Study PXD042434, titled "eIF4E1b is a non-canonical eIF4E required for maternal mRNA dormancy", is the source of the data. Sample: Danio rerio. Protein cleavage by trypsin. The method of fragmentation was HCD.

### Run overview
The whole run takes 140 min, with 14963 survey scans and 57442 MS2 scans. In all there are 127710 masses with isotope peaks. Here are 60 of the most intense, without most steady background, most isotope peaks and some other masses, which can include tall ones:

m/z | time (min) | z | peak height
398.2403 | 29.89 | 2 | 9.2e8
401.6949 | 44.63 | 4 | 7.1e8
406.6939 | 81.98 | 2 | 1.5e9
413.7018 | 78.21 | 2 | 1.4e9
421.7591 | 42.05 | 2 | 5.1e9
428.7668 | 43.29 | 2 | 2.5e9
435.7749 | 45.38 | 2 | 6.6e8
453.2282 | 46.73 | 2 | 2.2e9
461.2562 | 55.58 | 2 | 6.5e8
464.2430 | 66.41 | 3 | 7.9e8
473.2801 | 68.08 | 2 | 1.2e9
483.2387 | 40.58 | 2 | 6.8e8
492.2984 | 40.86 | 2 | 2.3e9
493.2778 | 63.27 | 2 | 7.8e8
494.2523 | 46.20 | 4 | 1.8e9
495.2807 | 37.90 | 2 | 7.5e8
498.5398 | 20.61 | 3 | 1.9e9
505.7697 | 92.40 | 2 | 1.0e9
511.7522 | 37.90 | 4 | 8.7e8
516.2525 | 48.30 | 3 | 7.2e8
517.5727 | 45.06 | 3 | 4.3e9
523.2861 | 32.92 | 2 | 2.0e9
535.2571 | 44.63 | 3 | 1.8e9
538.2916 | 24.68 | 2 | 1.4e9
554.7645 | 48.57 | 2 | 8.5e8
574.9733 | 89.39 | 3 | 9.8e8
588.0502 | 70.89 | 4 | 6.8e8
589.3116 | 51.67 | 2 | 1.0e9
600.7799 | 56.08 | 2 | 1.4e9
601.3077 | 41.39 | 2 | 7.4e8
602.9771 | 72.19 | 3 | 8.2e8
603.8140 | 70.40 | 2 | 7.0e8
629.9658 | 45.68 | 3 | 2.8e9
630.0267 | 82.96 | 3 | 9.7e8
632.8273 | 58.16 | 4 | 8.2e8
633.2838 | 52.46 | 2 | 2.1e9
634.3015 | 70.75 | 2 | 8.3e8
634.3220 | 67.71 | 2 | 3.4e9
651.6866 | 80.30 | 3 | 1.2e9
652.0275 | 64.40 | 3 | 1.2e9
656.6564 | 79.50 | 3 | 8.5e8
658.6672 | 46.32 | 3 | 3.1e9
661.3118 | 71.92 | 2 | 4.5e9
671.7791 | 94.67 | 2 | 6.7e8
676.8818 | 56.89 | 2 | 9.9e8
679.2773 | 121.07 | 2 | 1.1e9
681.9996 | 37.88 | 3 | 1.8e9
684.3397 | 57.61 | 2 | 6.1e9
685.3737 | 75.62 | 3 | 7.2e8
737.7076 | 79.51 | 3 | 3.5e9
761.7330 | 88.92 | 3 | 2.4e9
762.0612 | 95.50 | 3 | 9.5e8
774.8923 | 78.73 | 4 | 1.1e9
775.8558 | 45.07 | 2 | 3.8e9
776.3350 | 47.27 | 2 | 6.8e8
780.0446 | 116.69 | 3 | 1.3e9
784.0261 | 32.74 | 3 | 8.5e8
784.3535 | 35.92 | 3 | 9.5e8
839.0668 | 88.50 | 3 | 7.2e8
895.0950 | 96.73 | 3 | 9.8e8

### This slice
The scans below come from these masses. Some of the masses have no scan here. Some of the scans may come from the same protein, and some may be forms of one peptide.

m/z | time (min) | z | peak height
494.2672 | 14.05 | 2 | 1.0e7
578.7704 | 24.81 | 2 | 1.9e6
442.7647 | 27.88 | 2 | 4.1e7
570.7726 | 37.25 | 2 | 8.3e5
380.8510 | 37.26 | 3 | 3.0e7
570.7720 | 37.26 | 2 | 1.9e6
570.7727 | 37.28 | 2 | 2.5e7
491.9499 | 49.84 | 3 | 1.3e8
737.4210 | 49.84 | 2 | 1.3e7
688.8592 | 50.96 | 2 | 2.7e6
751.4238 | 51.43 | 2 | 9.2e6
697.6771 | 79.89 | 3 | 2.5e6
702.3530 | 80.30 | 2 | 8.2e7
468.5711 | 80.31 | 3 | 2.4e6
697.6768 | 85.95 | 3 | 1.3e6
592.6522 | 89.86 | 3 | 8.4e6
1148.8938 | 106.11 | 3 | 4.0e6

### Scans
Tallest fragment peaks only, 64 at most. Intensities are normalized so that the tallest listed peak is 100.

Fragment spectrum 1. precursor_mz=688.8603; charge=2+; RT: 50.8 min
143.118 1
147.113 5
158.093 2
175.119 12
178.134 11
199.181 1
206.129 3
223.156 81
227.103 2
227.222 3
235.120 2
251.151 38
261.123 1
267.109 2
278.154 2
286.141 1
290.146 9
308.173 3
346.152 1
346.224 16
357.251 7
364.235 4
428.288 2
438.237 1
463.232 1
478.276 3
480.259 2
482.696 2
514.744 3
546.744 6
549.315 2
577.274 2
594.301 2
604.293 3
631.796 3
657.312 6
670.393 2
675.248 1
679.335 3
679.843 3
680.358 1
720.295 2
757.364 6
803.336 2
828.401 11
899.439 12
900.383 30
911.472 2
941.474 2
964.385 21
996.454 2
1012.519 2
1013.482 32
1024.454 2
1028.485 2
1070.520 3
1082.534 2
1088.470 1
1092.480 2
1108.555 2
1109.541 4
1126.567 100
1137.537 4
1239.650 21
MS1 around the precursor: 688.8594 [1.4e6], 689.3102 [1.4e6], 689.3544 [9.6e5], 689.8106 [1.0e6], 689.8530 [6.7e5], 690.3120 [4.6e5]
Matches:
* HILNAAYNTGFR	99%
From: a variant or close relative of Vitellogenin 1 (vtg1, Q1LWN2)
Interpreted peaks: 1126.57 [y10], 223.16 [a2], 251.15 [b2], 1013.48 [y9], 1239.65 [y11], 346.22 [b3-18], 899.44 [y8], 175.12 [y1], 828.40 [y7], 757.36 [y6], 1109.54 [y10-17], 364.24 [b3], 478.28 [b4], 996.45 [y9-17], 549.32 [b5], 594.30 [y5], 1108.56 [y10-18], 158.09 [y1-17], 577.27 [y5-17], 480.26 [y4], 463.23 [y4-17]
Likely interfering peptide: DGIKPM(+15.99)WEDDR/2 at m/z 689.31, with 286.14 [b3], 290.15 [y2], 720.30 [y5], 964.39 [y7], 1088.47 [b9], 1092.48 [y8]

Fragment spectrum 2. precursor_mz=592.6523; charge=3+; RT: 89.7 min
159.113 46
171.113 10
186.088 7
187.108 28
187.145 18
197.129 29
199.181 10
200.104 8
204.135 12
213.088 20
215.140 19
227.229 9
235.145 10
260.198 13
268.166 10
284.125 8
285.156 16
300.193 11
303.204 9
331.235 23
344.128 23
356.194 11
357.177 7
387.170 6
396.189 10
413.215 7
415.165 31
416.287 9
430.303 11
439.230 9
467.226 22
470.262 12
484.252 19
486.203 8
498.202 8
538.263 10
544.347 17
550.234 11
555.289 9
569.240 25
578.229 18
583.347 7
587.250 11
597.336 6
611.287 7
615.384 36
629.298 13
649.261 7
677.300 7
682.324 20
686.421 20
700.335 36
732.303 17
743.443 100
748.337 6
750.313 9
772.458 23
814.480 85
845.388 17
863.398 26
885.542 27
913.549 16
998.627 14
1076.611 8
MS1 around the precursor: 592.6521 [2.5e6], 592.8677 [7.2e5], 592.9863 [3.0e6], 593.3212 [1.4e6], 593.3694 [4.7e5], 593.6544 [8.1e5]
Matches:
* ITAPDMAYVAGAANVAIK	99%
From: a variant or close relative of Vitellogenin 1 (vtg1, Q1LWN2)
Interpreted peaks: 743.44 [y8], 814.48 [y9], 615.38 [y6], 700.34 [b7], 415.17 [internal APDM], 197.13 [b2-18], 863.40 [b8], 331.24 [y3], 344.13 [internal PDM], 213.09 [internal PD], 686.42 [y7], 682.32 [b7-18], 215.14 [b2], 578.23 [internal PDMAY], 187.15 [a2], 845.39 [b8-18], 544.35 [y5], 913.55 [y10], 285.16 [internal ANV], 260.20 [y2], 629.30 [b6], 356.19 [internal AANV], 430.30 [y4], 268.17 [b3-18], 171.11 [internal VA], 1076.61 [y11], 284.13 [internal APD], 200.10 [internal AGA], 677.30 [internal PDMAYV], 186.09 [internal AN], 611.29 [b6-18]

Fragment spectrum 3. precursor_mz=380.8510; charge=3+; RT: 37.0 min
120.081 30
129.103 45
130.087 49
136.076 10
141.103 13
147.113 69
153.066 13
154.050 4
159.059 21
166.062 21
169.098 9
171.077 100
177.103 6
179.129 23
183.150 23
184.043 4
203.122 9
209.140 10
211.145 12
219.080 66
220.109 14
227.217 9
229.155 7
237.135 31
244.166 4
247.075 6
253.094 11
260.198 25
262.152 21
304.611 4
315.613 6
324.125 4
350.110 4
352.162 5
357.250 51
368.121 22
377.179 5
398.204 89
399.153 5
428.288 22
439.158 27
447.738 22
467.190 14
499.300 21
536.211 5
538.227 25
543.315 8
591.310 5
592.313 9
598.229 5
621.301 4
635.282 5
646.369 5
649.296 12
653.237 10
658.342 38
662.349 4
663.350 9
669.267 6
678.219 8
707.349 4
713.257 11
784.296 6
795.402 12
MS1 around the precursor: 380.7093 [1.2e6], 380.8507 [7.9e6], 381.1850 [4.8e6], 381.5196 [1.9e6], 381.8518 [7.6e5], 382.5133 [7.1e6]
Matches:
* DMVHDDAPLK	99%
From: a variant or close relative of Vitellogenin 1 (vtg1, Q1LWN2)
Interpreted peaks: 398.20 [y7^2], 147.11 [y1], 219.08 [a2], 357.25 [y3], 130.09 [y1-17], 129.10 [y1-18], 658.34 [y6], 237.14 [internal VH], 439.16 [internal HDDA], 260.20 [y2], 179.13 [y3^2], 183.15 [internal PL-28], 368.12 [internal HDD], 428.29 [y4], 447.74 [y8^2], 467.19 [internal VHDD], 141.10 [internal AP-28], 795.40 [y7], 211.15 [internal PL], 713.26 [b6], 253.09 [internal HD], 209.14 [internal VH-28], 169.10 [internal AP], 543.32 [y5], 247.08 [b2], 784.30 [b7], 399.15 [internal DDAP], 598.23 [b5], 352.16 [internal VHD]

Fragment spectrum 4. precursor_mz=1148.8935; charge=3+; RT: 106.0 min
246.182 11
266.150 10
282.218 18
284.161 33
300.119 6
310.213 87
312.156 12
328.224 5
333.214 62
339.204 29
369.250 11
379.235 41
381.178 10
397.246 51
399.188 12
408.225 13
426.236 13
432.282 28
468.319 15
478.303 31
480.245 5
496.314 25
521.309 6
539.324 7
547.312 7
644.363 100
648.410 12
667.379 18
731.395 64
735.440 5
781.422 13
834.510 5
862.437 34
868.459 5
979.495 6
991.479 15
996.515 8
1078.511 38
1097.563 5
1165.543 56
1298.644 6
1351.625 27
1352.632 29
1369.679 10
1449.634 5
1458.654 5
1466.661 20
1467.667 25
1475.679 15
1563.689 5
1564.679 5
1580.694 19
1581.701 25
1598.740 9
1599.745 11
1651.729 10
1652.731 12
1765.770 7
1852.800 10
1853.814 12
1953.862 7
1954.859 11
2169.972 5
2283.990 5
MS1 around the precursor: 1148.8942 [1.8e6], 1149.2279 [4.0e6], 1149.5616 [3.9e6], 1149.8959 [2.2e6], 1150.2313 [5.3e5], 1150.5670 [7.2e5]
Matches:
* SVPLVPQLSLQNSQTSNANDWSSEMSPDVSVK	99%
From: a variant or close relative of Vitellogenin 1 (vtg1, Q1LWN2)
Interpreted peaks: 644.36 [y6], 310.21 [internal VPL], 731.40 [y7], 333.21 [y3], 1165.54 [y11], 397.25 [b4], 379.24 [b4-18], 1078.51 [y10], 862.44 [y8], 284.16 [b3], 478.30 [b5-18], 339.20 [internal PQL], 1352.63 [y12+i], 432.28 [y4], 1351.63 [y12], 1467.67 [y13+i], 496.31 [b5], 1581.70 [y14+i], 1466.66 [y13], 1580.69 [y14], 667.38 [internal PQLSLQ], 991.48 [y9], 468.32 [a5], 426.24 [internal PQLS], 648.41 [internal PLVPQL], 1853.81 [y17+i], 399.19 [internal SPDV], 1652.73 [y15+i], 312.16 [internal PDV], 246.18 [y2], 369.25 [a4], 1954.86 [y18+i], 266.15 [b3-18], 1852.80 [y17], 1651.73 [y15], 1765.77 [y16], 539.32 [internal PQLSL], 1953.86 [y18], 547.31 [y5], 300.12 [internal SPD], 1449.63 [y13-17], 834.51 [b8]

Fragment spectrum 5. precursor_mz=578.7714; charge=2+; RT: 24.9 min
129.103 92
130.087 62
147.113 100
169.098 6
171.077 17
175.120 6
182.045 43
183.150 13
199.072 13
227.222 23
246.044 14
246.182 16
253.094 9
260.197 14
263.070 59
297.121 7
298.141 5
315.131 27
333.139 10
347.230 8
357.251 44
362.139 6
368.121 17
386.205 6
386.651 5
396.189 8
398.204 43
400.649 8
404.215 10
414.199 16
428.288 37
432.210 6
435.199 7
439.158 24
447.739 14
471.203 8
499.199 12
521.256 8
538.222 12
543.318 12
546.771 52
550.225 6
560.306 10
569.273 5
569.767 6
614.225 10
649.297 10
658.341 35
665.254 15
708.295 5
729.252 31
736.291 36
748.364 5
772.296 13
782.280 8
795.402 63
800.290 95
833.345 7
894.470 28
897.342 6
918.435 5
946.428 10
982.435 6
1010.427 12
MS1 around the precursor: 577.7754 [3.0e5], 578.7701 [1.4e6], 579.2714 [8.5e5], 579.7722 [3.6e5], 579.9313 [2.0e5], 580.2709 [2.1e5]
Compared with scan 3, the neutral mass is about 16.00 Da heavier. The peaks in common include that scan's y2, y3, y4, y5, y6, y7, y7^2 and y8^2. Moved by the same mass: scan 3's b2 to 263.07, b5 to 614.23, b6 to 729.25, b7 to 800.29.
Matches:
* DM(+15.99)VHDDAPLK	99%
From: a variant or close relative of Vitellogenin 1 (vtg1, Q1LWN2)
Interpreted peaks: 147.11 [y1], 800.29 [b7], 129.10 [y1-18], 795.40 [y7], 130.09 [y1-17], 263.07 [b2], 546.77 [prec-64^2], 357.25 [y3], 398.20 [y7^2], 428.29 [y4], 736.29 [b7-64], 658.34 [y6], 729.25 [b6], 894.47 [y8], 439.16 [internal HDDA], 368.12 [internal HDD], 665.25 [b6-64], 447.74 [y8^2], 260.20 [y2], 199.07 [b2-64], 772.30 [a7], 543.32 [y5], 1010.43 [b9], 499.20 [b4], 614.23 [b5], 946.43 [b9-64], 253.09 [internal HD], 521.26 [y9^2], 471.20 [a4], 400.65 [b7^2], 782.28 [b7-18], 435.20 [b4-64], 833.35 [b8-64], 550.23 [b5-64], 569.77 [prec-18^2], 982.44 [a9], 169.10 [internal AP], 897.34 [b8], 362.14 [b3], 298.14 [b3-64]

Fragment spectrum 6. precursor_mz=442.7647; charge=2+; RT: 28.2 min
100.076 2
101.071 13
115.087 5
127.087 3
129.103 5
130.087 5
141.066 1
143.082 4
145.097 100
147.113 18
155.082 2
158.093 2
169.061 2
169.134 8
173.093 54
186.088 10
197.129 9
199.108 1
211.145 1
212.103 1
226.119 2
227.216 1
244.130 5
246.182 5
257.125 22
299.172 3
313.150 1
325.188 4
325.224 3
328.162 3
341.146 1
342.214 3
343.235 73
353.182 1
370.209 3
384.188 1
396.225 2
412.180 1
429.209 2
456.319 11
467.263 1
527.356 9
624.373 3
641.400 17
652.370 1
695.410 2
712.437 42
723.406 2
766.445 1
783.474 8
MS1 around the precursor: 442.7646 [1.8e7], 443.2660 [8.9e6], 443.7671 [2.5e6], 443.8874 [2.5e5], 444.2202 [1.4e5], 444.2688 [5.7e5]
Matches:
* TAANALPVK	99%
From: a variant or close relative of Vitellogenin 1 (vtg1, Q1LWN2)
Interpreted peaks: 145.10 [a2], 343.24 [y3], 173.09 [b2], 712.44 [y7], 257.13 [internal AAN], 147.11 [y1], 641.40 [y6], 456.32 [y4], 186.09 [internal AN], 527.36 [y5], 197.13 [internal PV], 783.47 [y8], 169.13 [internal PV-28], 244.13 [b3], 130.09 [y1-17], 115.09 [internal AA-28], 246.18 [y2], 129.10 [y1-18], 143.08 [internal AA], 299.17 [internal NAL], 370.21 [internal ANAL], 328.16 [internal AANA], 325.22 [y3-18], 624.37 [y6-17], 695.41 [y7-17], 155.08 [b2-18], 429.21 [b5], 226.12 [b3-18], 396.23 [internal NALP], 158.09 [internal AN-28], 341.15 [b4-17], 412.18 [b5-17], 766.45 [y8-17], 211.15 [internal LP]

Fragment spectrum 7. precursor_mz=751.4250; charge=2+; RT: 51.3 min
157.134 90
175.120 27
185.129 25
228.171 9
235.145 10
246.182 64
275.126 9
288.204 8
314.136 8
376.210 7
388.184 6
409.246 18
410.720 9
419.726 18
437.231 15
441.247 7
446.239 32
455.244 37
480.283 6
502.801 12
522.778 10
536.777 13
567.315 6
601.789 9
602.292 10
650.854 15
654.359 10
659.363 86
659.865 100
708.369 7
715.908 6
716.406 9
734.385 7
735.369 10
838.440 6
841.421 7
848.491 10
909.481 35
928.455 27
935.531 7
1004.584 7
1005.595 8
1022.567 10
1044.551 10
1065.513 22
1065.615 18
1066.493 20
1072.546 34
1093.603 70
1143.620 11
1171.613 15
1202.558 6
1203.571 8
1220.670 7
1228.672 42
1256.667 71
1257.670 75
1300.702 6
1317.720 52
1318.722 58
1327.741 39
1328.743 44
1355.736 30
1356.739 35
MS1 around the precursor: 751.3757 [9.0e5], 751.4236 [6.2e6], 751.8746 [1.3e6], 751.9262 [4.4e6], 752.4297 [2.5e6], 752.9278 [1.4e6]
Matches:
* ALPTDRPLASAYVK	99%
From: a variant or close relative of Vitellogenin 1 (vtg1, Q1LWN2)
Interpreted peaks: 659.87 [y12^2+i], 157.13 [a2], 659.36 [y12^2], 1257.67 [b12+i], 1256.67 [b12], 1093.60 [b11], 246.18 [y2], 1318.72 [y12+i], 1317.72 [y12], 1328.74 [a13+i], 1228.67 [a12], 1327.74 [a13], 1356.74 [b13+i], 1355.74 [b13], 185.13 [b2], 409.25 [y3], 1065.62 [a11], 650.85 [y12-17^2], 502.80 [y9^2], 848.49 [y8], 1022.57 [b10], 654.36 [b6], 716.41 [y13^2+i], 228.17 [y2-18], 1005.60 [y9+i], 314.14 [internal PTD], 935.53 [b9], 1004.58 [y9], 734.39 [b7-17], 1220.67 [y11], 376.21 [b7^2], 480.28 [y4], 567.32 [y5], 1300.70 [y12-17], 715.91 [y13^2]
Likely interfering peptide: IWHHSFYNELR/2 at m/z 751.37, with 175.12 [y1], 288.20 [y2], 437.23 [b3], 841.42 [y6], 928.46 [y7], 1065.51 [y8]

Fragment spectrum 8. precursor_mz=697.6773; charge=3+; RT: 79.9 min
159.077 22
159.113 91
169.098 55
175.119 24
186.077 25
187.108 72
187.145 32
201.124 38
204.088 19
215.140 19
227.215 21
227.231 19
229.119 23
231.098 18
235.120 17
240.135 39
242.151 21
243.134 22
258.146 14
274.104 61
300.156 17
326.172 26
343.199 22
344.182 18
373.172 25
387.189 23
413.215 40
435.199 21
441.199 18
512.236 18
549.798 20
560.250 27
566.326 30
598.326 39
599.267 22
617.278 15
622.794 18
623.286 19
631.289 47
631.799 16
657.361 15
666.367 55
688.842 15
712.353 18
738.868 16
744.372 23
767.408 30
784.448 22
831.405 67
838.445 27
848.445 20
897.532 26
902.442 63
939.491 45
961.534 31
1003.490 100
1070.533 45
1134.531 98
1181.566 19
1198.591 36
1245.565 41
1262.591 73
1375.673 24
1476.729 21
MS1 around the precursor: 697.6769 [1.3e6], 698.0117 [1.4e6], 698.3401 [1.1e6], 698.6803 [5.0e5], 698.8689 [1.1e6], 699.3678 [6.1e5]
Matches:
* VSADLETIQMTASLAM(+15.99)HEK	99%
From: a variant or close relative of Vitellogenin 1 (vtg1, Q1LWN2)
Interpreted peaks: 1003.49 [y9], 1134.53 [y10], 159.11 [a2], 1262.59 [y11], 187.11 [b2], 831.41 [y7], 902.44 [y8], 274.10 [internal SAD], 169.10 [b2-18], 631.29 [y5], 939.49 [y9-64], 1070.53 [y10-64], 1245.57 [y11-17], 413.22 [y3], 240.14 [b3-18], 201.12 [internal SL], 1198.59 [y11-64], 187.15 [internal TI-28], 767.41 [y7-64], 838.45 [y8-64], 560.25 [y4], 326.17 [internal LET-18], 373.17 [b4], 1375.67 [y12], 229.12 [internal DL], 744.37 [y6], 387.19 [internal SADL], 159.08 [internal SA], 343.20 [internal TIQ], 243.13 [internal LE], 1476.73 [y13], 242.15 [internal IQ], 623.29 [y11-17^2], 215.14 [internal TI], 622.79 [y11-18^2], 344.18 [internal LET], 231.10 [internal ET], 300.16 [internal ADL], 631.80 [y11^2], 738.87 [y13^2], 258.15 [b3]

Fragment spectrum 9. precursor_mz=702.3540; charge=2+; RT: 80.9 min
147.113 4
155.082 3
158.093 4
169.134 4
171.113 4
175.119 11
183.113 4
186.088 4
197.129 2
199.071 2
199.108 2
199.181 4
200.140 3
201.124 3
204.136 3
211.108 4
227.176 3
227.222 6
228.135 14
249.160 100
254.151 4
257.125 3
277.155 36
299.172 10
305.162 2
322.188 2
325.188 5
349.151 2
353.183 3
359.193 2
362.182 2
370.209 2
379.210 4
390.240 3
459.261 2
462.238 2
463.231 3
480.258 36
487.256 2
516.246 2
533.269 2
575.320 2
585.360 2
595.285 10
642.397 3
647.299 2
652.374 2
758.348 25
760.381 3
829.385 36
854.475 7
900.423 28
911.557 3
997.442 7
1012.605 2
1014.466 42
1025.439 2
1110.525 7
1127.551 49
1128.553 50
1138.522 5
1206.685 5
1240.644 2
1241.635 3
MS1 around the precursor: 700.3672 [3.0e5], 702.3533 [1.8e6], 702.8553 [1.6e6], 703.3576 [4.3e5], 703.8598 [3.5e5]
Matches:
* YILNAAYDTGFR	99%
From: a variant or close relative of Vitellogenin 1 (vtg1, Q1LWN2)
Interpreted peaks: 249.16 [a2], 1128.55 [y10+i], 1127.55 [y10], 1014.47 [y9], 277.16 [b2], 829.39 [y7], 480.26 [y4], 900.42 [y8], 758.35 [y6], 228.14 [internal LN], 175.12 [y1], 299.17 [internal LNA], 595.29 [y5], 997.44 [y9-17], 1110.53 [y10-17], 186.09 [internal NA], 158.09 [y1-17], 199.18 [internal IL-28], 379.21 [y3], 227.18 [internal IL], 463.23 [y4-17], 257.13 [internal NAA], 200.14 [internal LN-28], 390.24 [b3], 362.18 [y3-17], 322.19 [y2], 370.21 [internal LNAA], 1240.64 [y11], 305.16 [y2-17], 575.32 [b5], 487.26 [b4-17]

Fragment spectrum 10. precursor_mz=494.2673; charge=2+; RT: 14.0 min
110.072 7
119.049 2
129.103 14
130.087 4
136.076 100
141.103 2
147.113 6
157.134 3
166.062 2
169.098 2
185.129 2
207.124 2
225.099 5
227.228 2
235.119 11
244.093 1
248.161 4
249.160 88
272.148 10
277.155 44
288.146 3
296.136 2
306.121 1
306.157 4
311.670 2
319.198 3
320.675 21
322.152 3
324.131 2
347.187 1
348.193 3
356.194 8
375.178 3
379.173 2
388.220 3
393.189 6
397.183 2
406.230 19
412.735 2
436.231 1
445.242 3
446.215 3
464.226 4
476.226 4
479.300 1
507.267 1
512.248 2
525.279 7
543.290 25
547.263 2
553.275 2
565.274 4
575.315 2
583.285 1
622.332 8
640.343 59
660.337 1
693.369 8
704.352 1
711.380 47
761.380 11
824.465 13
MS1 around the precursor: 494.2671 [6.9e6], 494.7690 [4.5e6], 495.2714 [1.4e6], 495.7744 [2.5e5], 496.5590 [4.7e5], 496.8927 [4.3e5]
Matches:
* YLAPHSATK	99%
From: a variant or close relative of Vitellogenin 1 (vtg1, Q1LWN2)
Interpreted peaks: 136.08 [immonium Y], 249.16 [a2], 640.34 [y6], 711.38 [y7], 277.16 [b2], 543.29 [y5], 320.68 [y6^2], 406.23 [y4], 129.10 [y1-18], 824.47 [y8], 235.12 [internal PH], 272.15 [y5^2], 356.19 [y7^2], 693.37 [y7-18], 622.33 [y6-18], 110.07 [immonium H], 525.28 [y5-18], 147.11 [y1], 393.19 [internal APHS], 225.10 [internal HS], 130.09 [y1-17], 306.16 [internal APH], 248.16 [y2], 348.19 [b3], 445.24 [b4], 319.20 [y3], 322.15 [internal PHS], 157.13 [internal LA-28], 388.22 [y4-18], 141.10 [internal AP-28], 311.67 [y6-18^2], 296.14 [internal HSA], 397.18 [internal HSAT], 169.10 [internal AP], 207.12 [internal PH-28], 412.74 [y8^2], 185.13 [internal LA], 347.19 [y7-18^2]

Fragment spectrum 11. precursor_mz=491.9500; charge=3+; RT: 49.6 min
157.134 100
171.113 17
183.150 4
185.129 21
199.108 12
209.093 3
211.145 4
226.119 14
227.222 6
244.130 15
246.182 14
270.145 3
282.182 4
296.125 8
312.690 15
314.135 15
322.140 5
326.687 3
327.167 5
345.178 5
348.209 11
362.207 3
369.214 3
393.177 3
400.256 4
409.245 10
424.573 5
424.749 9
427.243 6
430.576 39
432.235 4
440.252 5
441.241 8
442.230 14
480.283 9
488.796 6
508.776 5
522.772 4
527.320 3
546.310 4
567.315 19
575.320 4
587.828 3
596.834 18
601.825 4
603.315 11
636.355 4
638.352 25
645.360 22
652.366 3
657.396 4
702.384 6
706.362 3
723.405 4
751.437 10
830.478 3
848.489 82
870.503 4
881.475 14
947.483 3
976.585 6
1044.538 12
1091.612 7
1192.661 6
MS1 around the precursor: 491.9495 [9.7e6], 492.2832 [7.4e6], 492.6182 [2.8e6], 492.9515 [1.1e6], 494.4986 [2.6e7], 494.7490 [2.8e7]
Matches:
* ALPTDKPLASAYVK	99%
From: a variant or close relative of Vitellogenin 1 (vtg1, Q1LWN2)
Interpreted peaks: 157.13 [a2], 848.49 [y8], 430.58 [y12^3], 638.35 [y6], 645.36 [y12^2], 185.13 [b2], 567.32 [y5], 596.83 [y11^2], 171.11 [internal PT-28], 244.13 [internal DK], 314.14 [internal PTD], 442.23 [internal PTDK], 246.18 [y2], 199.11 [internal PT], 603.32 [internal PLASAY], 751.44 [y7], 409.25 [y3], 424.75 [y8^2], 480.28 [y4], 296.13 [internal PTD-18], 1091.61 [y10], 488.80 [y9^2], 976.59 [y9], 1192.66 [y11], 327.17 [internal TDK-18], 345.18 [internal TDK], 440.25 [internal PLASA], 322.14 [internal SAY], 183.15 [internal LP-28], 282.18 [b3], 723.41 [b7], 211.15 [internal LP], 546.31 [y10^2], 636.36 [y12-18^2], 830.48 [y8-18], 393.18 [internal ASAY], 587.83 [y11-18^2], 362.21 [b7^2], 652.37 [internal PTDKPL], 369.21 [internal PLAS]

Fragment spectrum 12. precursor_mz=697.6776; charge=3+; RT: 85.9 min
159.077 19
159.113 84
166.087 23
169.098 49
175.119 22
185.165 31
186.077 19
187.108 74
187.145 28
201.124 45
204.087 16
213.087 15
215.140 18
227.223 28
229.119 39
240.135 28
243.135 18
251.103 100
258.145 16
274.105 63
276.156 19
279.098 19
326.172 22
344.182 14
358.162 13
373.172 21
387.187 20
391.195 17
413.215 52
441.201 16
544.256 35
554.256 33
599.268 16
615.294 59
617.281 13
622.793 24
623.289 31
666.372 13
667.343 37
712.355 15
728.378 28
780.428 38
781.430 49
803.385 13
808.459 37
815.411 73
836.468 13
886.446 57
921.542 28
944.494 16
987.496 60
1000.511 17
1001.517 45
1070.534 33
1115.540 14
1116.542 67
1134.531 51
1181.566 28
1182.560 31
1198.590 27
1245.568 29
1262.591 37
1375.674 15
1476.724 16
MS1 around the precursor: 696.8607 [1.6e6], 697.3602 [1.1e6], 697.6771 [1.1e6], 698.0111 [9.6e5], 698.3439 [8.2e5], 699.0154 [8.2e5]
The same precursor as scan 8, but 6 min later. A modification may sit on another residue here, which would move the fragments between the two sites. Shared peaks include scan 8's b2, b3, b4, y3, y10, y11 and y12.
Matches:
* VSADLETIQM(+15.99)TASLAMHEK	99%
From: a variant or close relative of Vitellogenin 1 (vtg1, Q1LWN2)
Interpreted peaks: 159.11 [a2], 187.11 [b2], 815.41 [y7], 274.11 [internal SAD], 987.50 [y9], 615.29 [b6], 886.45 [y8], 413.22 [y3], 1134.53 [y10], 169.10 [b2-18], 201.12 [internal SL], 229.12 [internal DL], 1262.59 [y11], 544.26 [y4], 1070.53 [y10-64], 623.29 [y11-17^2], 1245.57 [y11-17], 240.14 [b3-18], 728.38 [y6], 187.15 [internal TI-28], 1198.59 [y11-64], 622.79 [y11-18^2], 326.17 [internal LET-18], 373.17 [b4], 387.19 [internal SADL], 159.08 [internal SA], 276.16 [y2], 243.14 [internal LE], 215.14 [internal TI], 258.15 [b3], 1476.72 [b14], 1375.67 [y12], 344.18 [internal LET], 358.16 [internal DLE], 803.39 [y14^2]

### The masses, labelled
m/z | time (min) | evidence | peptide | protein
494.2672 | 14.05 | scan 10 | YLAPHSATK | a variant or close relative of vtg1
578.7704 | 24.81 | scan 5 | DM(+15.99)VHDDAPLK | a variant or close relative of vtg1
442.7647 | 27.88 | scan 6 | TAANALPVK | a variant or close relative of vtg1
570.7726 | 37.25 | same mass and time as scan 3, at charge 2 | DMVHDDAPLK | a variant or close relative of vtg1
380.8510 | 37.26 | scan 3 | DMVHDDAPLK | a variant or close relative of vtg1
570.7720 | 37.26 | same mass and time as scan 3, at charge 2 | DMVHDDAPLK | a variant or close relative of vtg1
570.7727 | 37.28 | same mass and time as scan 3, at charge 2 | DMVHDDAPLK | a variant or close relative of vtg1
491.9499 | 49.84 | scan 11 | ALPTDKPLASAYVK | a variant or close relative of vtg1
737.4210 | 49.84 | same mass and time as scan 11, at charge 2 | ALPTDKPLASAYVK | a variant or close relative of vtg1
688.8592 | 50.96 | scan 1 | HILNAAYNTGFR | a variant or close relative of vtg1
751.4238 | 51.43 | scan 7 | ALPTDRPLASAYVK | a variant or close relative of vtg1
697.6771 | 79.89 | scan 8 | VSADLETIQMTASLAM(+15.99)HEK | a variant or close relative of vtg1
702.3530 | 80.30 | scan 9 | YILNAAYDTGFR | a variant or close relative of vtg1
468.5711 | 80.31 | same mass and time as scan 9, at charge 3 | YILNAAYDTGFR | a variant or close relative of vtg1
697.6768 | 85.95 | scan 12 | VSADLETIQM(+15.99)TASLAMHEK | a variant or close relative of vtg1
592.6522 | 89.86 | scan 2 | ITAPDMAYVAGAANVAIK | a variant or close relative of vtg1
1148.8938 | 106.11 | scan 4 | SVPLVPQLSLQNSQTSNANDWSSEMSPDVSVK | a variant or close relative of vtg1

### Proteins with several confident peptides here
- Scans 1, 2, 3, 4, 5, 6, 7, 8, 9, 10, 11 and 12: 10 peptides of Vitellogenin 1 (vtg1, Q1LWN2) or of its close relatives.